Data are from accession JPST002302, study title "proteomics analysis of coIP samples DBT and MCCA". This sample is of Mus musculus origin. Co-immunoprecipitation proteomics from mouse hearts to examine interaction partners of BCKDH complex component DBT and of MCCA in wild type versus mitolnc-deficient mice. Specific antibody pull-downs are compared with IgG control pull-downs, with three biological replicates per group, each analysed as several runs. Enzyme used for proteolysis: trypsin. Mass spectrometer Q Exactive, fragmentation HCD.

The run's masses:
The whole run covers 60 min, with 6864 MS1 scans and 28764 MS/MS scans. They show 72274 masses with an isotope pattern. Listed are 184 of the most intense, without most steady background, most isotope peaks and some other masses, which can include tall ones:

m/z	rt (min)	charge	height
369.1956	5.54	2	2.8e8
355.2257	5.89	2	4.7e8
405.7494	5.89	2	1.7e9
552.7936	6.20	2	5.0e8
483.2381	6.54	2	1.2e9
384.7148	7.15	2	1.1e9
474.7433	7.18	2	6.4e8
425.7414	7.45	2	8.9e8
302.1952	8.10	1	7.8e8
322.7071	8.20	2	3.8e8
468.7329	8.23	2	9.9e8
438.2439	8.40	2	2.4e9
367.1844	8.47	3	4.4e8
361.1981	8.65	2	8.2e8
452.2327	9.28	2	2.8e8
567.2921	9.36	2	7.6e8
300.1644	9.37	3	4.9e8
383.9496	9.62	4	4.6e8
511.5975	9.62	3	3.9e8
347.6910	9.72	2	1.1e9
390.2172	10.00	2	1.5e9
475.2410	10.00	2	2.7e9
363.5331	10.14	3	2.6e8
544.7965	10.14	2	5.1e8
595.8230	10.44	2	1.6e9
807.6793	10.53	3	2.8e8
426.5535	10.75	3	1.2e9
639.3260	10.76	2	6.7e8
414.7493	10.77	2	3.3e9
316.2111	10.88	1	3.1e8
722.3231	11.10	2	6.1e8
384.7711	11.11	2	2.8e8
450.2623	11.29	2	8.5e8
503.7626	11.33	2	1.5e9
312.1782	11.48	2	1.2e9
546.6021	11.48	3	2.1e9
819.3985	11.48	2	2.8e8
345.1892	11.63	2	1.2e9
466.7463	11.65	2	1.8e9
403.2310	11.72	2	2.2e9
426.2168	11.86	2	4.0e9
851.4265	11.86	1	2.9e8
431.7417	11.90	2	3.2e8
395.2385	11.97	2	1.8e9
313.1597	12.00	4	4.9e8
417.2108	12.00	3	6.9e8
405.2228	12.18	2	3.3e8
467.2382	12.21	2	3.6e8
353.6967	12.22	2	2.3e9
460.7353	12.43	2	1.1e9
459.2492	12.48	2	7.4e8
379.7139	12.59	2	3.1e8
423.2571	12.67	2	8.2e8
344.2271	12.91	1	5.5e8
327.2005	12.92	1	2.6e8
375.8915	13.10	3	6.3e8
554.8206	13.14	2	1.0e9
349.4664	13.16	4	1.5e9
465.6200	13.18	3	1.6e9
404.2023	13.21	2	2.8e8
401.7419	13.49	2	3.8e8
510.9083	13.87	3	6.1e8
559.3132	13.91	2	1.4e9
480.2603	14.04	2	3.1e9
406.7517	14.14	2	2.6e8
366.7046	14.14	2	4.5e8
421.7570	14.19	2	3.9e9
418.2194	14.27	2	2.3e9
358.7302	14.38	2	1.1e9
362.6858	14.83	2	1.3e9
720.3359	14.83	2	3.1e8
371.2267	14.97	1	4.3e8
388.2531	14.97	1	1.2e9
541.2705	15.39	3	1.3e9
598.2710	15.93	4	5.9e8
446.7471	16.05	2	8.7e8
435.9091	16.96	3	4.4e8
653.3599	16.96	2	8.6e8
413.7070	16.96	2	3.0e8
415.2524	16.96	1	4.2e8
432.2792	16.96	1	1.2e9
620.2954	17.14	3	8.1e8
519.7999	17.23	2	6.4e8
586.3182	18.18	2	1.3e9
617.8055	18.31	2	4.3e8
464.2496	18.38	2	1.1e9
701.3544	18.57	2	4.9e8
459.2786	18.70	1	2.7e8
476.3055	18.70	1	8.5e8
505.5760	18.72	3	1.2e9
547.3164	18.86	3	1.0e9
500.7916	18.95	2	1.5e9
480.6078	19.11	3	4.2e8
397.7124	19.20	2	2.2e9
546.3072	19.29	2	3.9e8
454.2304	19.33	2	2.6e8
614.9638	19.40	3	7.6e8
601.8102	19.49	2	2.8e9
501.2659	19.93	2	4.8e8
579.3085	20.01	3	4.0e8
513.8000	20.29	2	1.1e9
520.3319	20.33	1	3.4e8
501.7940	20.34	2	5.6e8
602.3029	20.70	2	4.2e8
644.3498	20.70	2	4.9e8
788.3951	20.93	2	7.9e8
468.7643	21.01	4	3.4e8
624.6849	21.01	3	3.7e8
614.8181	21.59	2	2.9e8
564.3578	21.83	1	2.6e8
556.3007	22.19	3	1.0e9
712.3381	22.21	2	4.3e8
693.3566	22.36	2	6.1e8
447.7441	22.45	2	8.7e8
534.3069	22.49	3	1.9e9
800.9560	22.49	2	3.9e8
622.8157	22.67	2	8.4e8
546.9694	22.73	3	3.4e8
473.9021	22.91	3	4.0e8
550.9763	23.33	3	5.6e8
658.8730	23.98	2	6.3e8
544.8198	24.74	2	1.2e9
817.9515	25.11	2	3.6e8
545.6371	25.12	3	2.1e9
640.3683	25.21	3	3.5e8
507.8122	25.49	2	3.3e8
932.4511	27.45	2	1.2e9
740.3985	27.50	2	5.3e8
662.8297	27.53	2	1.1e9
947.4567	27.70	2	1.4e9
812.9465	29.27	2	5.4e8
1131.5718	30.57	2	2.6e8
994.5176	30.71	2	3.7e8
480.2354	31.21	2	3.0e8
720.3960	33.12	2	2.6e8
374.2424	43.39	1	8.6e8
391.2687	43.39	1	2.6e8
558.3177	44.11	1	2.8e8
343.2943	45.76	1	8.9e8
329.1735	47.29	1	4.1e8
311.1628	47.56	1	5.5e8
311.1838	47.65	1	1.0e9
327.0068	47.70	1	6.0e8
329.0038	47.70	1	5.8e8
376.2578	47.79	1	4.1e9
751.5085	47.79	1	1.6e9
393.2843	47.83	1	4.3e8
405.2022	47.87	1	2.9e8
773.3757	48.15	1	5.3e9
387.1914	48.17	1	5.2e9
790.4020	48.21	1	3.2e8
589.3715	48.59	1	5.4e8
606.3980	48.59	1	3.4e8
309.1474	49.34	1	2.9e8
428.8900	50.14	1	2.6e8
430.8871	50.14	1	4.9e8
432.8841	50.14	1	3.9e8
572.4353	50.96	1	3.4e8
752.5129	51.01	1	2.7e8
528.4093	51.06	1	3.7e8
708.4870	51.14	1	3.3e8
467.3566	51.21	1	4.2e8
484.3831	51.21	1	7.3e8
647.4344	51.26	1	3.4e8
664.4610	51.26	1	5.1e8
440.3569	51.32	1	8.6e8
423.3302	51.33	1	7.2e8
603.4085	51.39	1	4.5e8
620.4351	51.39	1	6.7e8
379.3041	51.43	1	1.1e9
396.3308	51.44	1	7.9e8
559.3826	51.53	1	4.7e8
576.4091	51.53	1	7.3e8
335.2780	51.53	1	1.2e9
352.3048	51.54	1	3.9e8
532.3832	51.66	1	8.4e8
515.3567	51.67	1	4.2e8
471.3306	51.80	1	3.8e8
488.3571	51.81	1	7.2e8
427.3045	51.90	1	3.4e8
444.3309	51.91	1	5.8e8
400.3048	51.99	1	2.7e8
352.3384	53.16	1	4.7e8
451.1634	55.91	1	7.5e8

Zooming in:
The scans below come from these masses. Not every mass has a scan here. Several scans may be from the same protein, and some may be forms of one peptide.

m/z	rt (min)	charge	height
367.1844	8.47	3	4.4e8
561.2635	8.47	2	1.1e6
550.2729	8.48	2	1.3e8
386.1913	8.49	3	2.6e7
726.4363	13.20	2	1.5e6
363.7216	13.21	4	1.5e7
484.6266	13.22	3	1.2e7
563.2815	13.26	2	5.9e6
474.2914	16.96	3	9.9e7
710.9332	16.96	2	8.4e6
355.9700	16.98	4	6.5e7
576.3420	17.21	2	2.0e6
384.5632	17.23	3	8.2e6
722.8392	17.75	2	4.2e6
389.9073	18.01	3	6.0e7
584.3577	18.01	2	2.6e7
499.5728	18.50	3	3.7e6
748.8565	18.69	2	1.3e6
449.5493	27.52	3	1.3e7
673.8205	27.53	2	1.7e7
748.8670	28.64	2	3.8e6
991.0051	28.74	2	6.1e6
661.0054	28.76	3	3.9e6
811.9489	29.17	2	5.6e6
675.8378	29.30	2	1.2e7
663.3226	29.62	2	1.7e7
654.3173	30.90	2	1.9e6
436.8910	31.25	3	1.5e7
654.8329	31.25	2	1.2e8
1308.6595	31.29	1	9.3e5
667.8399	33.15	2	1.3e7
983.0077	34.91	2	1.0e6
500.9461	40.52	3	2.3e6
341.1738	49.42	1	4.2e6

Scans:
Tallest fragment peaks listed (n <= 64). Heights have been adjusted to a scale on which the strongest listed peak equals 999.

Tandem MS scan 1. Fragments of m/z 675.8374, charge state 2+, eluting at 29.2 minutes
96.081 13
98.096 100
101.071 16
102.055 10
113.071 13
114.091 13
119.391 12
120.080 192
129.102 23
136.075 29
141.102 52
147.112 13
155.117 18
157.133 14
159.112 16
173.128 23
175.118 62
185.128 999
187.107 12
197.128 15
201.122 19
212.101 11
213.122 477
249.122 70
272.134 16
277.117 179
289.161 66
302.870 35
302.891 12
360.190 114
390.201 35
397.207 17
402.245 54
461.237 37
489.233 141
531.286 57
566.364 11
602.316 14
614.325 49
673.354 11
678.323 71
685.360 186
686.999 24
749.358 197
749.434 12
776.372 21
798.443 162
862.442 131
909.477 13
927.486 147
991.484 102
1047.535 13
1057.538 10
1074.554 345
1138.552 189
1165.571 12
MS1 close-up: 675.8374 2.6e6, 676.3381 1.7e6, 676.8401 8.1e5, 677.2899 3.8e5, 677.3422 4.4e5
Leading candidate: [Delta:H(2)C(2)]-SVFEIAM[Oxidation]ELNR 85%
From: Lipoamide acyltransferase component of branched-chain alpha-keto acid dehydrogenase complex, mitochondrial (Dbt, P53395)
Identified fragments:
  175.118 y1
  289.161 y2
  402.245 y3
  531.286 y4
  678.323 y5
  749.358 y6
  862.442 y7
  991.484 y8
  1138.552 y9
  213.122 b2
  360.190 b3
  489.233 b4
  602.316 b5
  673.354 b6
  272.134 y2-NH3
  614.325 y5-CH4SO
  685.360 y6-CH4SO
  798.443 y7-CH4SO
  927.486 y8-CH4SO
  1074.554 y9-CH4SO
  185.128 a2
  461.237 a4
  249.122 int. FE-CO
  277.117 int. FE
  390.201 int. FEI
  102.055 E immonium
  120.080 F immonium

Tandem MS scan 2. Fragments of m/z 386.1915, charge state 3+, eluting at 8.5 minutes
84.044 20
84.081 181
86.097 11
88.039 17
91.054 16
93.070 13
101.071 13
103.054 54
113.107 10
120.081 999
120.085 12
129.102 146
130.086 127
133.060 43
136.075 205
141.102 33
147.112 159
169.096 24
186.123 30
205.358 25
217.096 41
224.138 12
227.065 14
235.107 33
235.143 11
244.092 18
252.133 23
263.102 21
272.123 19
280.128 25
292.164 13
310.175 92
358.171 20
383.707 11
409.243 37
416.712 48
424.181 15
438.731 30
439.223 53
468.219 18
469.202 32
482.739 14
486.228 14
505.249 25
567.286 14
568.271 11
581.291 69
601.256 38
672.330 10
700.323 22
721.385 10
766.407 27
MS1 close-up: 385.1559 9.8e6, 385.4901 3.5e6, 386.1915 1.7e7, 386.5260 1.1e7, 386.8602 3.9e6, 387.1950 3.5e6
Leading candidate: FDQK[Carbamidomethyl]GDVYK 75%
From: Lipoamide acyltransferase component of branched-chain alpha-keto acid dehydrogenase complex, mitochondrial (Dbt, P53395), if the peptide is right
Identified fragments:
  147.112 y1
  310.175 y2
  409.243 y3
  581.291 y5
  766.407 y6
  383.707 y6^2+
  505.249 y8^2+
  263.102 b2
  129.102 y1-H2O
  130.086 y1-NH3
  292.164 y2-H2O
  438.731 y7-H2O^2+
  439.223 y7-NH3^2+
  280.128 b4-NH3^2+
  235.107 a2
  244.092 int. DQ
  272.123 int. GDV
  358.171 int. K[Carbamidomethyl]GD
  486.228 int. DQK[Carbamidomethyl]G
  84.044 Q-NH3 immonium
  84.081 K-NH3 immonium
  88.039 D immonium
  101.071 Q immonium
  120.081 F immonium
  136.075 Y immonium

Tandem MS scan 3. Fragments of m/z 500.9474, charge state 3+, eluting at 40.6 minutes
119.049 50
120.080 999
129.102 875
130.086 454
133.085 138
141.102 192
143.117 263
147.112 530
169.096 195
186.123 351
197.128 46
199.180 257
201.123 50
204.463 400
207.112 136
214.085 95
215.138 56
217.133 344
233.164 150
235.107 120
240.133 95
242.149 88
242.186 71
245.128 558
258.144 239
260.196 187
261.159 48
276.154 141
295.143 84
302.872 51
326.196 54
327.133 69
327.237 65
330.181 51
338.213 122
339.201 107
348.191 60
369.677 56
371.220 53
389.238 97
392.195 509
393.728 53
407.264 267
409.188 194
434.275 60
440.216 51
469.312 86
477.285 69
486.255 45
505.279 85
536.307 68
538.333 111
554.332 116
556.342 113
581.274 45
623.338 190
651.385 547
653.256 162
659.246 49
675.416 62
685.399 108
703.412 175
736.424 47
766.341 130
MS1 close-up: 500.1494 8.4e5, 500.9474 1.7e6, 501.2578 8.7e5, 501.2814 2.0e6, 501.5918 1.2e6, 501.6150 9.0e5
Leading candidate: GIK[Carbamidomethyl]LSFM[Oxidation]PFFLK 70%
From: Lipoamide acyltransferase component of branched-chain alpha-keto acid dehydrogenase complex, mitochondrial (Dbt, P53395), if the peptide is right
Identified fragments:
  147.112 y1
  260.196 y2
  407.264 y3
  554.332 y4
  651.385 y5
  326.196 y5^2+
  469.312 b4
  556.342 b5
  703.412 b6
  129.102 y1-H2O
  130.086 y1-NH3
  242.186 y2-H2O
  339.201 b3-NH3
  538.333 b5-H2O
  685.399 b6-H2O
  143.117 a2
  675.416 a6
  330.181 int. LSF-H2O
  348.191 int. LSF
  392.195 int. PFF
  505.279 int. PFFL
  120.080 F immonium

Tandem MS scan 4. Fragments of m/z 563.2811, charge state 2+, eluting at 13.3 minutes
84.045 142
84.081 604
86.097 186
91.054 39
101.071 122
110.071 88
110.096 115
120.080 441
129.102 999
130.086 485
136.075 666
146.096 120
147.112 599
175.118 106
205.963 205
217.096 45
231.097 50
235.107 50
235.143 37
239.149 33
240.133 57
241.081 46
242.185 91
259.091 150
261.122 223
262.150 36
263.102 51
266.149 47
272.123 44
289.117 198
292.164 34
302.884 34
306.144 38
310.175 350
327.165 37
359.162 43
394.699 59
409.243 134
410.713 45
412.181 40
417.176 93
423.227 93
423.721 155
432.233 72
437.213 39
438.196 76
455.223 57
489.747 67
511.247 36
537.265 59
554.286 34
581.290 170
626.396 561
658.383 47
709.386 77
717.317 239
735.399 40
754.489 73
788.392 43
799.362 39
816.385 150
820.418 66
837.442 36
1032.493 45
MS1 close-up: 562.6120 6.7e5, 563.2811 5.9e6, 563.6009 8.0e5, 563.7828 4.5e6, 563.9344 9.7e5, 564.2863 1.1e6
Leading candidate: [Delta:H(2)C(2)]-FDQKGDVYK 50%
From: Lipoamide acyltransferase component of branched-chain alpha-keto acid dehydrogenase complex, mitochondrial (Dbt, P53395), if the peptide is right
Identified fragments:
  147.112 y1
  310.175 y2
  409.243 y3
  581.290 y5
  709.386 y6
  837.442 y7
  289.117 b2
  417.176 b3
  717.317 b6
  359.162 b6^2+
  816.385 b7
  129.102 y1-H2O
  130.086 y1-NH3
  292.164 y2-H2O
  820.418 y7-NH3
  410.713 y7-NH3^2+
  799.362 b7-NH3
  146.096 a1
  261.122 a2
  788.392 a7
  272.123 int. GDV
  84.045 Q-NH3 immonium
  84.081 K-NH3 immonium
  101.071 Q immonium
  120.080 F immonium
  136.075 Y immonium

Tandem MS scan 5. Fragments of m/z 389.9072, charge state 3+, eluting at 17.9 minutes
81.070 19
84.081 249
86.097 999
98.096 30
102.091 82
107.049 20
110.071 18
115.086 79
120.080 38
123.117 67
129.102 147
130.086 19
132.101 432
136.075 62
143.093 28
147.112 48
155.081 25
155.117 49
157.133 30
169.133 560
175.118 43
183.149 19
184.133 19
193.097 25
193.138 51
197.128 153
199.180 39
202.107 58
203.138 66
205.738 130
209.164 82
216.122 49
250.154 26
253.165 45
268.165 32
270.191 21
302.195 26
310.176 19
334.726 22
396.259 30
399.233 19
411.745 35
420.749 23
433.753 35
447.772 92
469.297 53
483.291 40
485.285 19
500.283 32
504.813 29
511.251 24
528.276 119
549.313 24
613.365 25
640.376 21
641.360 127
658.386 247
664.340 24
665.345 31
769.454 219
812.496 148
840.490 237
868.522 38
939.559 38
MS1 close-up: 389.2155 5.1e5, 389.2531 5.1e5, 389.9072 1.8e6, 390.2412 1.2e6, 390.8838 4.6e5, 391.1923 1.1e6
Leading candidate: LREELKPVAL 99%
From: Lipoamide acyltransferase component of branched-chain alpha-keto acid dehydrogenase complex, mitochondrial (Dbt, P53395)
Identified fragments:
  132.101 y1
  203.138 y2
  270.191 b2
  399.233 b3
  528.276 b4
  641.360 b5
  769.454 b6
  433.753 b7^2+
  483.291 b8^2+
  253.165 b2-NH3
  511.251 b4-NH3
  500.283 a4
  613.365 a5
  268.165 int. PVA
  396.259 int. KPVA
  84.081 K-NH3 immonium
  86.097 L/I immonium

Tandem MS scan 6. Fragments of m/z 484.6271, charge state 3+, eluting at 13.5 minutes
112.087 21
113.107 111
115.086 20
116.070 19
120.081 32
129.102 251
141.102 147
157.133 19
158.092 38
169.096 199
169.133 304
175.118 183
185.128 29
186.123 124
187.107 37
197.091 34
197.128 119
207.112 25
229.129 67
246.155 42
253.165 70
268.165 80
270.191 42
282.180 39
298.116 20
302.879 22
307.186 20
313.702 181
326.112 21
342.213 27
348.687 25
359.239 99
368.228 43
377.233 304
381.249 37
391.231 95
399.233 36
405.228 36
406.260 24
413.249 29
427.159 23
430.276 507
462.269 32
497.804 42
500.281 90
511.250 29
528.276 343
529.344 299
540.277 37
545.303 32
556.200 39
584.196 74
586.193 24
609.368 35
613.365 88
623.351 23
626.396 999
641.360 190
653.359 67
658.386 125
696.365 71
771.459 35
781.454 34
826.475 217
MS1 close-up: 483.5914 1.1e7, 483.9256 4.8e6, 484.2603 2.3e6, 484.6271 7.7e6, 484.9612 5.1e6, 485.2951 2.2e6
Compared with scan 5, the neutral mass is about 284.16 Da heavier. The peaks in common include that scan's b2, b3, b4 and b5.
Leading candidate: LREELK[Carbamidomethyl]PVALAR 90%
From: Lipoamide acyltransferase component of branched-chain alpha-keto acid dehydrogenase complex, mitochondrial (Dbt, P53395)
Identified fragments:
  175.118 y1
  246.155 y2
  359.239 y3
  430.276 y4
  529.344 y5
  626.396 y6
  313.702 y6^2+
  406.260 y7^2+
  270.191 b2
  399.233 b3
  528.276 b4
  641.360 b5
  826.475 b6
  462.269 b7^2+
  158.092 y1-NH3
  229.129 y2-NH3
  342.213 y3-NH3
  413.249 y4-NH3
  609.368 y6-NH3
  253.165 b2-NH3
  511.250 b4-NH3
  623.351 b5-H2O
  405.228 b6-NH3^2+
  500.281 a4
  613.365 a5
  157.133 int. AL-CO
  169.133 int. PV-CO
  185.128 int. AL
  197.128 int. PV
  268.165 int. PVA
  381.249 int. PVAL
  112.087 R-NH3 immonium

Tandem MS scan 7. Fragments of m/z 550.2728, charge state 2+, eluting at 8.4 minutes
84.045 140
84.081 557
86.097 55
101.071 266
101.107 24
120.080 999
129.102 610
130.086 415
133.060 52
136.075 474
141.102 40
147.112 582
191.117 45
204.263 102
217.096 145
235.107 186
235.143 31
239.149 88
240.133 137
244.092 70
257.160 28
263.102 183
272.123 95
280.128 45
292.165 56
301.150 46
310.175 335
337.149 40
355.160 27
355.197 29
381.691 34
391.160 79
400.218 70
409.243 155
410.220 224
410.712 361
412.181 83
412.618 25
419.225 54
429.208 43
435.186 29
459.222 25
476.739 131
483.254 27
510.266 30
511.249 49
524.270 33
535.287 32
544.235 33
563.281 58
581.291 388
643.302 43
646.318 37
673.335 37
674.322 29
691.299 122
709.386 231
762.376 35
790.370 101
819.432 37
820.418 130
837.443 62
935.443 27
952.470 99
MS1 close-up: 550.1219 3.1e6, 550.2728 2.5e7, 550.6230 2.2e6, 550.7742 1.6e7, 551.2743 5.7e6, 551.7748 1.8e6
Leading candidate: FDQKGDVYK 99%
From: Lipoamide acyltransferase component of branched-chain alpha-keto acid dehydrogenase complex, mitochondrial (Dbt, P53395)
Identified fragments:
  147.112 y1
  310.175 y2
  409.243 y3
  524.270 y4
  581.291 y5
  709.386 y6
  355.197 y6^2+
  837.443 y7
  419.225 y7^2+
  952.470 y8
  476.739 y8^2+
  263.102 b2
  391.160 b3
  691.299 b6
  790.370 b7
  129.102 y1-H2O
  130.086 y1-NH3
  292.165 y2-H2O
  563.281 y5-H2O
  819.432 y7-H2O
  820.418 y7-NH3
  410.220 y7-H2O^2+
  410.712 y7-NH3^2+
  280.128 b5-NH3^2+
  337.149 b6-H2O^2+
  235.107 a2
  762.376 a7
  244.092 int. DQ
  257.160 int. QK
  272.123 int. GDV
  301.150 int. KGD
  400.218 int. KGDV
  429.208 int. DQKG
  435.186 int. GDVY
  84.045 Q-NH3 immonium
  84.081 K-NH3 immonium
  101.071 Q immonium
  101.107 K immonium
  120.080 F immonium
  136.075 Y immonium

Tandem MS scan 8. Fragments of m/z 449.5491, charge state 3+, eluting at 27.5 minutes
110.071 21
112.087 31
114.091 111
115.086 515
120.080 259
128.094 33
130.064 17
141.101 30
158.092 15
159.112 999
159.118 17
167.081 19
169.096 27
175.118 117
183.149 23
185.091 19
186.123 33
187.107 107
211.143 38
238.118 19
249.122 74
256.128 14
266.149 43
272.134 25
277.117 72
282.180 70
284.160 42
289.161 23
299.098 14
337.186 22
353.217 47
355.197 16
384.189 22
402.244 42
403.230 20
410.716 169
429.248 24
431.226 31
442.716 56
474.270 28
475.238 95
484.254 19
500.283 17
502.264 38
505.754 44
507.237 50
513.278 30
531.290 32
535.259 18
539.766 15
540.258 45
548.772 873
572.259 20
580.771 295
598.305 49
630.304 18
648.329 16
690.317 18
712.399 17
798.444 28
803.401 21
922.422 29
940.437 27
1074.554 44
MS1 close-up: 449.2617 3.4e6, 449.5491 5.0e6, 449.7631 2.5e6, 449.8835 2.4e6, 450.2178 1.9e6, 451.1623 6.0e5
Compared with scan 1, the neutral mass is about 4.03 Da lighter. Shared peaks include that scan's y1, y2, y3 and y4.
Leading candidate: SVFEIAM[Oxidation]ELNR + a sodium ion in place of a proton (+21.982 Da) (site open) 90%
From: Lipoamide acyltransferase component of branched-chain alpha-keto acid dehydrogenase complex, mitochondrial (Dbt, P53395)
Identified fragments:
  175.118 y1
  289.161 y2
  402.244 y3
  531.290 y4
  266.149 y4^2+
  507.237 y8^2+
  580.771 y9^2+
  630.304 y10^2+
  187.107 b2
  158.092 y1-NH3
  272.134 y2-NH3
  513.278 y4-H2O
  798.444 y7-CH4SO
  475.238 y8-CH4SO^2+
  548.772 y9-CH4SO^2+
  572.259 y9-NH3^2+
  598.305 y10-CH4SO^2+
  169.096 b2-H2O
  159.112 a2
  299.098 int. FE[Cation:Na]
  112.087 R-NH3 immonium
  120.080 F immonium

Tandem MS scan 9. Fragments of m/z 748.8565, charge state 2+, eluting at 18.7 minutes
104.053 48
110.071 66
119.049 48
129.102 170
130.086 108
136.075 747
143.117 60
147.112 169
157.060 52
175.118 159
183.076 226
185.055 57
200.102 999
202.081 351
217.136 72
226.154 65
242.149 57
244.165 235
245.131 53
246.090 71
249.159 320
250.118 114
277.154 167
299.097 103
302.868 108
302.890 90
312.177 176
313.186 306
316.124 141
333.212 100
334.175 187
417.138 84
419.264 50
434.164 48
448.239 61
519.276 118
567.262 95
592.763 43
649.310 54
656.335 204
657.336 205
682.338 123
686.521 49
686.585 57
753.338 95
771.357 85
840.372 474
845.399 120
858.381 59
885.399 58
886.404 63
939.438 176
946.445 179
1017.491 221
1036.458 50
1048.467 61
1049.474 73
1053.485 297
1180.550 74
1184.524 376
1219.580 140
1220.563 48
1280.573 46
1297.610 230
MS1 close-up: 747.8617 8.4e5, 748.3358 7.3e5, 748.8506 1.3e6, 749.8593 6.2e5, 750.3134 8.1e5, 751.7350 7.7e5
Leading candidate: AQIMNVSWSAD[Dehydrated]HR 50%; else AQIMNVSWS[Dehydrated]ADHR 35%
From: Lipoamide acyltransferase component of branched-chain alpha-keto acid dehydrogenase complex, mitochondrial (Dbt, P53395)
Identified fragments for the first candidate:
  175.118 y1
  312.177 y2
  567.262 y5
  753.338 y6
  840.372 y7
  939.438 y8
  1053.485 y9
  1184.524 y10
  592.763 y10^2+
  1297.610 y11
  649.310 y11^2+
  200.102 b2
  313.186 b3
  657.336 b6
  1036.458 y9-NH3
  1280.573 y11-NH3
  183.076 b2-NH3
  217.136 int. IM-CO
  242.149 int. QI
  245.131 int. IM
  246.090 int. MN
  104.053 M immonium
  110.071 H immonium

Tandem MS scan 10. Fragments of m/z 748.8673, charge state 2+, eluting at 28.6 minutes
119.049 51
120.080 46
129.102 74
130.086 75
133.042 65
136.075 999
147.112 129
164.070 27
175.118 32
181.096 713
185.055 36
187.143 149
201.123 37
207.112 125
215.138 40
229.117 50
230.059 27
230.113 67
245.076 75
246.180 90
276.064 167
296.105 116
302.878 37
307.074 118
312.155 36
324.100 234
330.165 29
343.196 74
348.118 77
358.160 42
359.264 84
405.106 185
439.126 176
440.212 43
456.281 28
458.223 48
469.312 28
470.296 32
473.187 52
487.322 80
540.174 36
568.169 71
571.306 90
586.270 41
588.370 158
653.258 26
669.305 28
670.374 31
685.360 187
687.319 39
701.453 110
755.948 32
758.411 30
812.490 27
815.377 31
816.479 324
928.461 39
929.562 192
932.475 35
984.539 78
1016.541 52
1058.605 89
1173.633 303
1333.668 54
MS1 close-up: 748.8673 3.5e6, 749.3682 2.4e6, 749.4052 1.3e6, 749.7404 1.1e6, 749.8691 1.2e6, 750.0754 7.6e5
Leading candidate: YC[Carbamidomethyl]DEIDLTQLVK 99%
From: Lipoamide acyltransferase component of branched-chain alpha-keto acid dehydrogenase complex, mitochondrial (Dbt, P53395)
Identified fragments:
  147.112 y1
  246.180 y2
  359.264 y3
  487.322 y4
  588.370 y5
  701.453 y6
  816.479 y7
  929.562 y8
  1058.605 y9
  1173.633 y10
  1333.668 y11
  324.100 b2
  439.126 b3
  568.169 b4
  129.102 y1-H2O
  130.086 y1-NH3
  469.312 y4-H2O
  470.296 y4-NH3
  456.281 y8-H2O^2+
  296.105 a2
  540.174 a4
  187.143 int. LT-CO
  201.123 int. ID-CO
  215.138 int. LT
  229.117 int. ID
  230.113 int. TQ
  245.076 int. DE
  276.064 int. C[Carbamidomethyl]D
  312.155 int. DLT-H2O
  330.165 int. DLT
  343.196 int. LTQ
  358.160 int. DEI
  405.106 int. C[Carbamidomethyl]DE
  458.223 int. DLTQ
  473.187 int. DEID
  133.042 C(cam) immonium
  136.075 Y immonium

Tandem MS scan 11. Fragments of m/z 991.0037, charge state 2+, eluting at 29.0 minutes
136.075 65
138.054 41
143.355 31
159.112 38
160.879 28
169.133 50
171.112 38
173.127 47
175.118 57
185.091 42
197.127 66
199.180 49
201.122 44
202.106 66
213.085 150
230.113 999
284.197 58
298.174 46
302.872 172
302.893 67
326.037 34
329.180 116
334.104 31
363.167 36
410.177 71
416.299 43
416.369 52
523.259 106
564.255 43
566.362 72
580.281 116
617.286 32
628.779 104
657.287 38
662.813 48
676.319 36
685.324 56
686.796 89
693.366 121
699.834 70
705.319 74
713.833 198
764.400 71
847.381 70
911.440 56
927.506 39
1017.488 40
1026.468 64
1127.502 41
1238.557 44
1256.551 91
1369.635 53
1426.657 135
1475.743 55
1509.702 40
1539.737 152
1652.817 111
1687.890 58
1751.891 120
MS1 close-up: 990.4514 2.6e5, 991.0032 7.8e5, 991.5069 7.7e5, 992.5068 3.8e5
Leading candidate: ASHNIGIAM[Oxidation]DTELGLIVPN 99%
From: Lipoamide acyltransferase component of branched-chain alpha-keto acid dehydrogenase complex, mitochondrial (Dbt, P53395)
Identified fragments:
  230.113 y2
  329.180 y3
  410.177 b4
  523.259 b5
  580.281 b6
  693.366 b7
  764.400 b8
  911.440 b9
  1026.468 b10
  1127.502 b11
  564.255 b11^2+
  1256.551 b12
  628.779 b12^2+
  1369.635 b13
  685.324 b13^2+
  1426.657 b14
  713.833 b14^2+
  1539.737 b15
  1652.817 b16
  1751.891 b17
  213.085 y2-NH3
  676.319 b13-H2O^2+
  705.319 b14-NH3^2+
  1475.743 b15-CH4SO
  1687.890 b17-CH4SO
  169.133 int. VP-CO
  171.112 int. IG
  197.127 int. VP
  284.197 int. IGI
  334.104 int. AM[Oxidation]D

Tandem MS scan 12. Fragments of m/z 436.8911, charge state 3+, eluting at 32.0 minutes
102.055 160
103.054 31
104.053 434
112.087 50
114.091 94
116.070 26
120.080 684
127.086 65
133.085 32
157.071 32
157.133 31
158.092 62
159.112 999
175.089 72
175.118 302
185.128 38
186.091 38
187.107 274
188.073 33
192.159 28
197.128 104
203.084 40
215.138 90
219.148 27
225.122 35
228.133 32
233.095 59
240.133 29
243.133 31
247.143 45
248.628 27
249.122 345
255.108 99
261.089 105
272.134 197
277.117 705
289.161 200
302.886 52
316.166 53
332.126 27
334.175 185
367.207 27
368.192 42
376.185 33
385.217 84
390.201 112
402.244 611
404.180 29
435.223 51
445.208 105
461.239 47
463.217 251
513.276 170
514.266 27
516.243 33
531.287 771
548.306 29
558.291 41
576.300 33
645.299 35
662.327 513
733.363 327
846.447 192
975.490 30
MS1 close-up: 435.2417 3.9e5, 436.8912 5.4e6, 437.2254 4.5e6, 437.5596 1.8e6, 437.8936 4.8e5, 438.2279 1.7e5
Relative to scan 8, the neutral mass is about 37.97 Da lighter. Shared peaks include that scan's b2, y1, y2, y3 and y4.
Leading candidate: SVFEIAMELNR 99%
From: Lipoamide acyltransferase component of branched-chain alpha-keto acid dehydrogenase complex, mitochondrial (Dbt, P53395)
Identified fragments:
  175.118 y1
  289.161 y2
  402.244 y3
  531.287 y4
  662.327 y5
  733.363 y6
  846.447 y7
  975.490 y8
  187.107 b2
  334.175 b3
  463.217 b4
  576.300 b5
  158.092 y1-NH3
  272.134 y2-NH3
  385.217 y3-NH3
  513.276 y4-H2O
  645.299 y5-NH3
  316.166 b3-H2O
  445.208 b4-H2O
  558.291 b5-H2O
  159.112 a2
  435.223 a4
  548.306 a5
  157.133 int. IA-CO
  175.089 int. AM-CO
  185.128 int. IA
  203.084 int. AM
  215.138 int. EI-CO
  219.148 int. VF-CO
  225.122 int. EI-H2O
  228.133 int. LN
  233.095 int. ME-CO
  243.133 int. EI
  247.143 int. VF
  249.122 int. FE-CO
  261.089 int. ME
  277.117 int. FE
  332.126 int. AME
  376.185 int. VFE
  390.201 int. FEI
  461.239 int. FEIA
  102.055 E immonium
  104.053 M immonium
  112.087 R-NH3 immonium
  120.080 F immonium

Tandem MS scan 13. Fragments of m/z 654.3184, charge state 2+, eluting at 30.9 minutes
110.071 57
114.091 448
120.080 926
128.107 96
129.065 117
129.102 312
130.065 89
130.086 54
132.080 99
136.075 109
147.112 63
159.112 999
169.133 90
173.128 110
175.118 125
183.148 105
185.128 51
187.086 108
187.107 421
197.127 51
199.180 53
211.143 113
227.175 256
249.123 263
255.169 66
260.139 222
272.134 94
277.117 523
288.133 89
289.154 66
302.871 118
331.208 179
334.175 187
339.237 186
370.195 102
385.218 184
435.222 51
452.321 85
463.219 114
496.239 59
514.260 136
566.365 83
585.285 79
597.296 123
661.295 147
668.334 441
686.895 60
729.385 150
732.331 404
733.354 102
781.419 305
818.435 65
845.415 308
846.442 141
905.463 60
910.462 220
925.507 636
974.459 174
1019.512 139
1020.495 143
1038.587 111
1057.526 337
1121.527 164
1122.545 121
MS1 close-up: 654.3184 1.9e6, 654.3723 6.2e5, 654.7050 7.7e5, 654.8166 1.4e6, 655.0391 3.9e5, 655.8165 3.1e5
Relative to scan 12, this peptide measures about 1.03 Da lighter. The peaks in common include scan 12's b2, b3, b4 and y1. Shifted by that mass: that scan's y5 to 661.295, y6 to 732.331, y7 to 845.415, y8 to 974.459.
Leading candidate: SVFEIAM[Oxidation]ELN[Ammonia-loss]R 70%
From: Lipoamide acyltransferase component of branched-chain alpha-keto acid dehydrogenase complex, mitochondrial (Dbt, P53395), if the peptide is right
Identified fragments:
  175.118 y1
  272.134 y2
  385.218 y3
  514.260 y4
  661.295 y5
  732.331 y6
  845.415 y7
  974.459 y8
  1121.527 y9
  187.107 b2
  334.175 b3
  463.219 b4
  597.296 y5-CH4SO
  668.334 y6-CH4SO
  781.419 y7-CH4SO
  910.462 y8-CH4SO
  1057.526 y9-CH4SO
  159.112 a2
  435.222 a4
  120.080 F immonium

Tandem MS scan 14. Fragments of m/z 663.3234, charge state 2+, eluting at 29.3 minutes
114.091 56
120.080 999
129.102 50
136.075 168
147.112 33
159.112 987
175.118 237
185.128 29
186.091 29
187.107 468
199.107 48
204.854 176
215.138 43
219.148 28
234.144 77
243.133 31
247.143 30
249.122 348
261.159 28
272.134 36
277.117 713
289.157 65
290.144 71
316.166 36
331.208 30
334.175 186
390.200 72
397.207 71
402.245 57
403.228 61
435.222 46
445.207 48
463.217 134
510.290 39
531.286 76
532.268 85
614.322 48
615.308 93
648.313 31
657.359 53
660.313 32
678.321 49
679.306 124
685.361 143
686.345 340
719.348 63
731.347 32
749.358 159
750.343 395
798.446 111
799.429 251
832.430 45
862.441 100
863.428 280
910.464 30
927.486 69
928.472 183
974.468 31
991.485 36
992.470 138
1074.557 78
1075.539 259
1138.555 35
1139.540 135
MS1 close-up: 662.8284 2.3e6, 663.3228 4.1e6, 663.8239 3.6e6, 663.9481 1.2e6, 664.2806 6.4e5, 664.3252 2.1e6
Relative to scan 12, the neutral mass is about 16.98 Da heavier. Recurring here: that scan's b2, b3, b4 and y1. Shifted by that mass: scan 12's y5 to 679.306, y6 to 750.343, y7 to 863.428, y8 to 992.470.
Leading candidate: SVFEIAM[Oxidation]ELN[Deamidated]R 60%
From: Lipoamide acyltransferase component of branched-chain alpha-keto acid dehydrogenase complex, mitochondrial (Dbt, P53395), if the peptide is right
Identified fragments:
  175.118 y1
  290.144 y2
  403.228 y3
  532.268 y4
  679.306 y5
  750.343 y6
  863.428 y7
  992.470 y8
  1139.540 y9
  187.107 b2
  334.175 b3
  463.217 b4
  272.134 y2-H2O
  615.308 y5-CH4SO
  686.345 y6-CH4SO
  799.429 y7-CH4SO
  928.472 y8-CH4SO
  974.468 y8-H2O
  1075.539 y9-CH4SO
  316.166 b3-H2O
  445.207 b4-H2O
  159.112 a2
  435.222 a4
  185.128 int. IA
  215.138 int. EI-CO
  219.148 int. VF-CO
  243.133 int. EI
  247.143 int. VF
  249.122 int. FE-CO
  277.117 int. FE
  390.200 int. FEI
  120.080 F immonium

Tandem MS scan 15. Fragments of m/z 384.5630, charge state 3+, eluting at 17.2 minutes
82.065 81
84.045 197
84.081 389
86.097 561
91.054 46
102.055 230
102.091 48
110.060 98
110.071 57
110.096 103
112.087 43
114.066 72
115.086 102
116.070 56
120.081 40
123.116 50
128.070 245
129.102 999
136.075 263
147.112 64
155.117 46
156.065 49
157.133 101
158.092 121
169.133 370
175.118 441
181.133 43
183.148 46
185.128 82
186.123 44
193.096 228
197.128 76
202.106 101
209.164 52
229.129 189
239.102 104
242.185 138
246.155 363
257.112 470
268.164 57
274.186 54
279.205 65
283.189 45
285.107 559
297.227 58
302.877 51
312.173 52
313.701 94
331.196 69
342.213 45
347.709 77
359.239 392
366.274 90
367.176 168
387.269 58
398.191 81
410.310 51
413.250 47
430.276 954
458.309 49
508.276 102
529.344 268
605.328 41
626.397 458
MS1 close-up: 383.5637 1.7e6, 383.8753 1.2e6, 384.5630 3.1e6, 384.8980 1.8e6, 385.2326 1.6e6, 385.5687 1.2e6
Relative to scan 6, this peptide measures about 300.19 Da lighter. Recurring here: that scan's y1, y2, y3, y4, y5, y6 and y6^2+. Shifted by that mass, divided by the ion's charge: scan 6's b7^2+ to 312.173 (b5^2+ here).
Leading candidate: [Delta:H(2)C(2)]-EELKPVALAR 90%
From: Lipoamide acyltransferase component of branched-chain alpha-keto acid dehydrogenase complex, mitochondrial (Dbt, P53395)
Identified fragments:
  175.118 y1
  246.155 y2
  359.239 y3
  430.276 y4
  529.344 y5
  626.397 y6
  313.701 y6^2+
  156.065 b1
  285.107 b2
  398.191 b3
  312.173 b5^2+
  158.092 y1-NH3
  229.129 y2-NH3
  342.213 y3-NH3
  413.250 y4-NH3
  508.276 b4-H2O
  605.328 b5-H2O
  128.070 a1
  257.112 a2
  157.133 int. AL-CO
  169.133 int. PV-CO
  185.128 int. AL
  197.128 int. PV
  242.185 int. LK
  268.164 int. PVA
  84.045 E-H2O immonium
  84.081 K-NH3 immonium
  86.097 L/I immonium
  102.055 E immonium
  112.087 R-NH3 immonium

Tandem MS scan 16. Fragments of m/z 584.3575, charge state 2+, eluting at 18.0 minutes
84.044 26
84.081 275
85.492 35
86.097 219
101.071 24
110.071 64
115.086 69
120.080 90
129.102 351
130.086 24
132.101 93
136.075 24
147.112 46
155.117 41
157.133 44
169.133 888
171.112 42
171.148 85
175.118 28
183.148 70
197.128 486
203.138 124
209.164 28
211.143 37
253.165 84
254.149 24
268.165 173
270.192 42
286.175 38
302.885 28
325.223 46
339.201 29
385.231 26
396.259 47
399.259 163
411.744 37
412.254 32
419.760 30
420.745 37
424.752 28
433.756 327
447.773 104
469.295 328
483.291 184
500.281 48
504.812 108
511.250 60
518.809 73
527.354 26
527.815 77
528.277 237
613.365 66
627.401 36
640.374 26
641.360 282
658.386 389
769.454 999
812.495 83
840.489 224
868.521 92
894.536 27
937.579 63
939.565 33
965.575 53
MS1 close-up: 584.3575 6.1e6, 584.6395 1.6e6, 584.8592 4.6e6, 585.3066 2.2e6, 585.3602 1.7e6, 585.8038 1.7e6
The same neutral mass as scan 5, in a different charge state and at about the same time. The peaks in common include that scan's b2, b4, b5, b6, b7^2+, b8^2+, y1 and y2.
Leading candidate: LREELKPVAL 99%
From: Lipoamide acyltransferase component of branched-chain alpha-keto acid dehydrogenase complex, mitochondrial (Dbt, P53395)
Identified fragments:
  132.101 y1
  203.138 y2
  399.259 y4
  527.354 y5
  527.815 y9^2+
  270.192 b2
  528.277 b4
  641.360 b5
  769.454 b6
  385.231 b6^2+
  433.756 b7^2+
  965.575 b8
  483.291 b8^2+
  518.809 b9^2+
  253.165 b2-NH3
  511.250 b4-NH3
  424.752 b7-H2O^2+
  500.281 a4
  613.365 a5
  937.579 a8
  268.165 int. PVA
  325.223 int. KPV
  396.259 int. KPVA
  84.044 E-H2O immonium
  84.081 K-NH3 immonium
  86.097 L/I immonium

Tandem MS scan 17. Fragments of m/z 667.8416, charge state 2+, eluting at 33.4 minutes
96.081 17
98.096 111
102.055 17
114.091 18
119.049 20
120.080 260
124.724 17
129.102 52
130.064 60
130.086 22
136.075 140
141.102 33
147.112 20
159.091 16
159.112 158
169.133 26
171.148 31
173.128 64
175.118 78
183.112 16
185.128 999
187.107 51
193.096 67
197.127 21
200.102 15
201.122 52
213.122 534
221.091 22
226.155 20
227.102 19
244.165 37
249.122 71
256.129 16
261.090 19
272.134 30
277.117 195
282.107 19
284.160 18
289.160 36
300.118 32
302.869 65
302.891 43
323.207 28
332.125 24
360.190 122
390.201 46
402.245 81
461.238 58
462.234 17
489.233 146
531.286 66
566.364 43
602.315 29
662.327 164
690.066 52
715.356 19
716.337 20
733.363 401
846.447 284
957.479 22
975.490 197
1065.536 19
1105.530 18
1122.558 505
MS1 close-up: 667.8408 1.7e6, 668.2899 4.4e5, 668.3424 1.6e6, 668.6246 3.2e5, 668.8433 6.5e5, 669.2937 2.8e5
Relative to scan 1, this peptide measures about 15.99 Da lighter. Shared peaks include that scan's b2, b3, b4, b5, y1, y2, y3 and y4. Moved by the same mass: scan 1's y5 to 662.327, y6 to 733.363, y7 to 846.447, y8 to 975.490, y9 to 1122.558.
Leading candidate: [Delta:H(2)C(2)]-SVFEIAMELNR 85%
From: Lipoamide acyltransferase component of branched-chain alpha-keto acid dehydrogenase complex, mitochondrial (Dbt, P53395)
Identified fragments:
  175.118 y1
  289.160 y2
  402.245 y3
  531.286 y4
  662.327 y5
  733.363 y6
  846.447 y7
  975.490 y8
  1122.558 y9
  213.122 b2
  360.190 b3
  489.233 b4
  602.315 b5
  272.134 y2-NH3
  715.356 y6-H2O
  716.337 y6-NH3
  957.479 y8-H2O
  1105.530 y9-NH3
  185.128 a2
  461.238 a4
  249.122 int. FE-CO
  261.090 int. ME
  277.117 int. FE
  332.125 int. AME
  390.201 int. FEI
  102.055 E immonium
  120.080 F immonium

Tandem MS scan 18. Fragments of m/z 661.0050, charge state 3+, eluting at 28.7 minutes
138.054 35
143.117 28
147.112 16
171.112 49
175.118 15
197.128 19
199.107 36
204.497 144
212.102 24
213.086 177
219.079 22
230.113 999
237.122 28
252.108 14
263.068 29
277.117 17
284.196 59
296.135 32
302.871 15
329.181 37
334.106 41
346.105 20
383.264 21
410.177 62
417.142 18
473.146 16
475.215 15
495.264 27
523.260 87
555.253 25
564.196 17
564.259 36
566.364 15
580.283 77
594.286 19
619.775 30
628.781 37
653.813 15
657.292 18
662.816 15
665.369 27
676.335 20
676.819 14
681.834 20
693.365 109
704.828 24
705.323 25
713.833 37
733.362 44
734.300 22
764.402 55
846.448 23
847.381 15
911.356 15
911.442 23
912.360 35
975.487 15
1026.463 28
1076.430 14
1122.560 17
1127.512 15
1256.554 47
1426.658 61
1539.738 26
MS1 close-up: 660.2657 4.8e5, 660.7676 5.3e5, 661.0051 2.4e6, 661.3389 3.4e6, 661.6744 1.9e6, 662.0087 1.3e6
The same neutral mass as scan 11, in a different charge state and at about the same time. Shared peaks include that scan's b11^2+, b12, b12^2+, b14, b14^2+, b15, y2 and y3.
Leading candidate: ASHNIGIAM[Oxidation]DTELGLIVPN 99%
From: Lipoamide acyltransferase component of branched-chain alpha-keto acid dehydrogenase complex, mitochondrial (Dbt, P53395)
Identified fragments:
  230.113 y2
  329.181 y3
  296.135 b3
  410.177 b4
  523.260 b5
  580.283 b6
  693.365 b7
  764.402 b8
  911.442 b9
  1026.463 b10
  1127.512 b11
  564.259 b11^2+
  1256.554 b12
  628.781 b12^2+
  1426.658 b14
  713.833 b14^2+
  1539.738 b15
  212.102 y2-H2O
  213.086 y2-NH3
  676.335 b7-NH3
  555.253 b11-H2O^2+
  619.775 b12-H2O^2+
  704.828 b14-H2O^2+
  705.323 b14-NH3^2+
  495.264 a5
  665.369 a7
  143.117 int. IG-CO
  171.112 int. IG
  197.128 int. VP
  219.079 int. AM[Oxidation]
  252.108 int. HN
  263.068 int. M[Oxidation]D
  284.196 int. IGI
  334.106 int. AM[Oxidation]D
  383.264 int. GLIV

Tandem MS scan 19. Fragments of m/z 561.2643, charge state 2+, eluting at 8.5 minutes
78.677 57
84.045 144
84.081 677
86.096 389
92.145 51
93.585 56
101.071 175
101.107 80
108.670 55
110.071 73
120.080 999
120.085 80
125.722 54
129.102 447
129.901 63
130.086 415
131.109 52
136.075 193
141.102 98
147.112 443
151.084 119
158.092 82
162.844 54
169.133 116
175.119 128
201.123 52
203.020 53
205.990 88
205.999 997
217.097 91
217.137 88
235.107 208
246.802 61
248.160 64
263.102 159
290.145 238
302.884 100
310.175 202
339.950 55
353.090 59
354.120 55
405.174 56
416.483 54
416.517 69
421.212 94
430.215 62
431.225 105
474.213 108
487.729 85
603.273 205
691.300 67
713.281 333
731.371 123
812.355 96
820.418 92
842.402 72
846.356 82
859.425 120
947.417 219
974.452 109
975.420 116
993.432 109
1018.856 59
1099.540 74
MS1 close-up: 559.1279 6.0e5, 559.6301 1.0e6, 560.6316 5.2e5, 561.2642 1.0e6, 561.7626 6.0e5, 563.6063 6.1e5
Against scan 7, the neutral mass is about 21.98 Da heavier. The peaks in common include scan 7's b2, y1 and y2. Moved by the same mass: scan 7's b6 to 713.281, b7 to 812.355, y5 to 603.273, y6 to 731.371, y7 to 859.425.
Leading candidate: FDQKGDVYK and a sodium ion in place of a proton (+21.982 Da), position not fixed by the fragments 90%
From: Lipoamide acyltransferase component of branched-chain alpha-keto acid dehydrogenase complex, mitochondrial (Dbt, P53395)
Identified fragments:
  147.112 y1
  310.175 y2
  603.273 y5
  731.371 y6
  859.425 y7
  430.215 y7^2+
  974.452 y8
  487.729 y8^2+
  263.102 b2
  713.281 b6
  812.355 b7
  975.420 b8
  129.102 y1-H2O
  130.086 y1-NH3
  842.402 y7-NH3
  421.212 y7-H2O^2+
  235.107 a2
  947.417 a8
  84.045 Q-NH3 immonium
  84.081 K-NH3 immonium
  101.071 Q immonium
  101.107 K immonium
  120.080 F immonium
  136.075 Y immonium

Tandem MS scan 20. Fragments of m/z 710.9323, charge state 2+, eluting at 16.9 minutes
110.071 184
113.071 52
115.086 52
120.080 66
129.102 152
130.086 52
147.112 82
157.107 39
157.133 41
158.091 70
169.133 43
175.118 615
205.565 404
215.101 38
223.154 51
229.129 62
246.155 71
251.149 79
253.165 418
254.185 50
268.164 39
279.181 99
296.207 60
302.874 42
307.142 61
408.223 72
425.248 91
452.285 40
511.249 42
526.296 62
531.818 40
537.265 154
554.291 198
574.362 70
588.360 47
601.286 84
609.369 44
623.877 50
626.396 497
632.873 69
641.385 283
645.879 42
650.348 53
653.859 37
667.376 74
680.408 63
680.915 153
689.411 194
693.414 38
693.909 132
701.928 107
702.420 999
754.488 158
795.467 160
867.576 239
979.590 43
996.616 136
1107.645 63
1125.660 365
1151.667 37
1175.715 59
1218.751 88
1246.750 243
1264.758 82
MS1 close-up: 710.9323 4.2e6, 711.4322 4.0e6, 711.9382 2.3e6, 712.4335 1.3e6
Relative to scan 6, this peptide measures about 31.01 Da lighter. Recurring here: that scan's y1, y2 and y6. Moved by the same mass: scan 6's b6 to 795.467.
Leading candidate: [Delta:H(2)C(2)]-LREELKPVALAR 90%
From: Lipoamide acyltransferase component of branched-chain alpha-keto acid dehydrogenase complex, mitochondrial (Dbt, P53395)
Identified fragments:
  175.118 y1
  246.155 y2
  626.396 y6
  754.488 y7
  867.576 y8
  996.616 y9
  1125.660 y10
  641.385 y11^2+
  296.207 b2
  425.248 b3
  554.291 b4
  667.376 b5
  795.467 b6
  531.818 b9^2+
  1175.715 b10
  588.360 b10^2+
  1246.750 b11
  623.877 b11^2+
  157.107 y1-H2O
  158.091 y1-NH3
  229.129 y2-NH3
  609.369 y6-NH3
  979.590 y9-NH3
  1107.645 y10-H2O
  632.873 y11-NH3^2+
  279.181 b2-NH3
  408.223 b3-NH3
  537.265 b4-NH3
  650.348 b5-NH3
  526.296 a4
  1218.751 a11
  701.928 parent-H2O^2+
  702.420 parent-NH3^2+
  268.164 int. PVA
  452.285 int. PVALA

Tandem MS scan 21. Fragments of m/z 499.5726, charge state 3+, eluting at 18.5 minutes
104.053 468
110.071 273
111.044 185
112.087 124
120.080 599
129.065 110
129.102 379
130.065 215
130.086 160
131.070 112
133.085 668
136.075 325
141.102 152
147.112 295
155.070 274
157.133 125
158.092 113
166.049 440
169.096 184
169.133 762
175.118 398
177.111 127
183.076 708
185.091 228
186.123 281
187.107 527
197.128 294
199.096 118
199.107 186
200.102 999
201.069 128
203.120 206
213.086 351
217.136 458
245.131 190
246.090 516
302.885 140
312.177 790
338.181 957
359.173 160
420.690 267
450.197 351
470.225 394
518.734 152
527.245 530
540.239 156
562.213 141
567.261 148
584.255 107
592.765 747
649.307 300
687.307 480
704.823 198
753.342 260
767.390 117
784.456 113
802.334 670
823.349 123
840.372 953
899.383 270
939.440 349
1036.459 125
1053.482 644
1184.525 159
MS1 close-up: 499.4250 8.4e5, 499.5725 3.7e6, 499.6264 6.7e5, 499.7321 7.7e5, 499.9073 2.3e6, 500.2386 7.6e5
Leading candidate: AQIMNVSWSAD[Dehydrated]HR 50%; else AQIMNVSWS[Dehydrated]ADHR 35%
From: Lipoamide acyltransferase component of branched-chain alpha-keto acid dehydrogenase complex, mitochondrial (Dbt, P53395)
Identified fragments for the first candidate:
  175.118 y1
  312.177 y2
  567.261 y5
  753.342 y6
  840.372 y7
  420.690 y7^2+
  939.440 y8
  470.225 y8^2+
  1053.482 y9
  527.245 y9^2+
  1184.525 y10
  592.765 y10^2+
  649.307 y11^2+
  200.102 b2
  158.092 y1-NH3
  823.349 y7-NH3
  1036.459 y9-NH3
  518.734 y9-NH3^2+
  584.255 y10-NH3^2+
  704.823 y12-NH3^2+
  183.076 b2-NH3
  169.096 int. VS-H2O
  187.107 int. VS
  217.136 int. IM-CO
  245.131 int. IM
  246.090 int. MN
  359.173 int. IMN
  104.053 M immonium
  110.071 H immonium
  112.087 R-NH3 immonium

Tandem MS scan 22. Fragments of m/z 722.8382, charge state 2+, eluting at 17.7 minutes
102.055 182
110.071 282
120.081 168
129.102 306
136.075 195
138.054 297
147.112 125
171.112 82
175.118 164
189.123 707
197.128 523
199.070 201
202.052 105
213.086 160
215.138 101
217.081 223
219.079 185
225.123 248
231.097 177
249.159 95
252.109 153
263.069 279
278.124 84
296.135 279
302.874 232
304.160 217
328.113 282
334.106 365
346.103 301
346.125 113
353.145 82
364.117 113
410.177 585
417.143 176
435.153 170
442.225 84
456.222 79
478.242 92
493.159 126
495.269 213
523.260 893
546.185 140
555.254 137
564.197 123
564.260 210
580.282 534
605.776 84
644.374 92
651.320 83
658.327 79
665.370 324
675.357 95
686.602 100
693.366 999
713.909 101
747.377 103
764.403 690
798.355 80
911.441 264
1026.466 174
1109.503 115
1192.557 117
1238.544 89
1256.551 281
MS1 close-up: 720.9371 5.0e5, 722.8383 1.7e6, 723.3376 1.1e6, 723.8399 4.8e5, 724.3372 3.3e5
Compared with scan 11, this peptide measures about 536.33 Da lighter. Shared peaks include scan 11's b5, b6, b7, b8, b9, b10, b11^2+ and b12.
Leading candidate: ASHNIGIAM[Oxidation]DTELG 99%
From: Lipoamide acyltransferase component of branched-chain alpha-keto acid dehydrogenase complex, mitochondrial (Dbt, P53395)
Identified fragments:
  189.123 y2
  296.135 b3
  410.177 b4
  523.260 b5
  580.282 b6
  693.366 b7
  764.403 b8
  911.441 b9
  456.222 b9^2+
  1026.466 b10
  564.260 b11^2+
  1256.551 b12
  171.112 y2-H2O
  278.124 b3-H2O
  675.357 b7-H2O
  747.377 b8-NH3
  1109.503 b11-H2O
  555.254 b11-H2O^2+
  1192.557 b12-CH4SO
  1238.544 b12-H2O
  495.269 a5
  665.370 a7
  199.070 int. DT-H2O
  213.086 int. TE-H2O
  217.081 int. DT
  219.079 int. AM[Oxidation]
  231.097 int. TE
  252.109 int. HN
  263.069 int. M[Oxidation]D
  328.113 int. DTE-H2O
  334.106 int. AM[Oxidation]D
  346.103 int. M[Oxidation]DT-H2O
  346.125 int. DTE
  364.117 int. M[Oxidation]DT
  435.153 int. AM[Oxidation]DT
  493.159 int. M[Oxidation]DTE
  102.055 E immonium
  110.071 H immonium

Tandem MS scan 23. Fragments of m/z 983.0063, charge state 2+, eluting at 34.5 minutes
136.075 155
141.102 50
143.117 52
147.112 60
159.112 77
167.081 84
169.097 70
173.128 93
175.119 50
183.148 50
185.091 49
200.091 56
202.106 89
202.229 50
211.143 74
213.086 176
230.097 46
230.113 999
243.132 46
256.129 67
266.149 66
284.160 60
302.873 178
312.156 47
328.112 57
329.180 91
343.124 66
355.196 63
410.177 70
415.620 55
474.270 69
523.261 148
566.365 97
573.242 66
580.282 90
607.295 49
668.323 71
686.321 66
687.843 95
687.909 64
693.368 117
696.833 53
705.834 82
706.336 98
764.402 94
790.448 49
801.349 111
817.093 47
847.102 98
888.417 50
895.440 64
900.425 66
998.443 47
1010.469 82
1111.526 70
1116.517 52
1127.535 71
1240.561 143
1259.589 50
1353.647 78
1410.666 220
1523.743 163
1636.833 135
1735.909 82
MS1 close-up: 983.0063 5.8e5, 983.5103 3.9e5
Relative to scan 11, this peptide measures about 15.99 Da lighter. The peaks in common include scan 11's b4, b5, b6, b7, b8, y2 and y3. Moved by the same mass: scan 11's b9 to 895.440, b10 to 1010.469, b11 to 1111.526, b12 to 1240.561, b13 to 1353.647.
Leading candidate: ASHNIGIAMDTELGLIVPN 99%
From: Lipoamide acyltransferase component of branched-chain alpha-keto acid dehydrogenase complex, mitochondrial (Dbt, P53395)
Identified fragments:
  230.113 y2
  329.180 y3
  410.177 b4
  523.261 b5
  580.282 b6
  693.368 b7
  764.402 b8
  895.440 b9
  1010.469 b10
  1111.526 b11
  1240.561 b12
  1353.647 b13
  1410.666 b14
  705.834 b14^2+
  1523.743 b15
  1636.833 b16
  1735.909 b17
  213.086 y2-NH3
  312.156 y3-NH3
  668.323 b13-H2O^2+
  696.833 b14-H2O^2+
  243.132 int. EL
  706.336 b14^2+ iso1

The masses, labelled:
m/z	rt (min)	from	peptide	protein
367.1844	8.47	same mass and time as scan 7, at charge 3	FDQKGDVYK	Dbt
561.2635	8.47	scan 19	FDQKGDVYK plus a sodium ion in place of a proton (+21.982 Da), site not determined	Dbt
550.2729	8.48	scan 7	FDQKGDVYK	Dbt
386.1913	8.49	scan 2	FDQK[Carbamidomethyl]GDVYK (uncertain)	Dbt, if the peptide is right
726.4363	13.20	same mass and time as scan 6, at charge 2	LREELK[Carbamidomethyl]PVALAR	Dbt
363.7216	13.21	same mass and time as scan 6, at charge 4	LREELK[Carbamidomethyl]PVALAR	Dbt
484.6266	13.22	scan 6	LREELK[Carbamidomethyl]PVALAR	Dbt
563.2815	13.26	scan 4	[Delta:H(2)C(2)]-FDQKGDVYK (only a guess)	Dbt, if the peptide is right
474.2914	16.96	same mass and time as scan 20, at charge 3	[Delta:H(2)C(2)]-LREELKPVALAR	Dbt
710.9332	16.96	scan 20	[Delta:H(2)C(2)]-LREELKPVALAR	Dbt
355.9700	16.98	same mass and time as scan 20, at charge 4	[Delta:H(2)C(2)]-LREELKPVALAR	Dbt
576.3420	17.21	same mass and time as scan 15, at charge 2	[Delta:H(2)C(2)]-EELKPVALAR	Dbt
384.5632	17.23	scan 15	[Delta:H(2)C(2)]-EELKPVALAR	Dbt
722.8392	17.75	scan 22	ASHNIGIAM[Oxidation]DTELG	Dbt
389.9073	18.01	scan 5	LREELKPVAL	Dbt
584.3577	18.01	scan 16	LREELKPVAL	Dbt
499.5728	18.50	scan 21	AQIMNVSWSAD[Dehydrated]HR (site uncertain)	Dbt
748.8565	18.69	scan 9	AQIMNVSWSAD[Dehydrated]HR (site uncertain)	Dbt
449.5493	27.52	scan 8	SVFEIAM[Oxidation]ELNR with a sodium ion in place of a proton (+21.982 Da); the site is not settled	Dbt
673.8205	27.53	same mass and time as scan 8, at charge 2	SVFEIAM[Oxidation]ELNR plus a sodium ion in place of a proton (+21.982 Da), site not determined	Dbt
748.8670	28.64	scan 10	YC[Carbamidomethyl]DEIDLTQLVK	Dbt
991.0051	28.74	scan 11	ASHNIGIAM[Oxidation]DTELGLIVPN	Dbt
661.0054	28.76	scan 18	ASHNIGIAM[Oxidation]DTELGLIVPN	Dbt
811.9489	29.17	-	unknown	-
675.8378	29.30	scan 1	[Delta:H(2)C(2)]-SVFEIAM[Oxidation]ELNR	Dbt
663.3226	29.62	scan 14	SVFEIAM[Oxidation]ELN[Deamidated]R (uncertain)	Dbt, if the peptide is right
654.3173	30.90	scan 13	SVFEIAM[Oxidation]ELN[Ammonia-loss]R (uncertain)	Dbt, if the peptide is right
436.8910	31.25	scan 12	SVFEIAMELNR	Dbt
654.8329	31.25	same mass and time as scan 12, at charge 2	SVFEIAMELNR	Dbt
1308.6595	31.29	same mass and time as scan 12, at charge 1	SVFEIAMELNR	Dbt
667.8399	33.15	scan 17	[Delta:H(2)C(2)]-SVFEIAMELNR	Dbt
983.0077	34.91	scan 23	ASHNIGIAMDTELGLIVPN	Dbt
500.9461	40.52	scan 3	GIK[Carbamidomethyl]LSFM[Oxidation]PFFLK (uncertain)	Dbt, if the peptide is right
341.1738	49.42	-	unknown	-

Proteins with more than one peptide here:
- Scans 1, 5, 6, 7, 8, 9, 10, 11, 12, 15, 16, 17, 18, 19, 20, 21, 22 and 23: 9 peptides of Lipoamide acyltransferase component of branched-chain alpha-keto acid dehydrogenase complex, mitochondrial (Dbt, P53395). These scans cover residues 278-301, 340-358, 366-376 and 432-453 of its 482 residues. Scans 2, 3, 4, 13 and 14 may belong here too.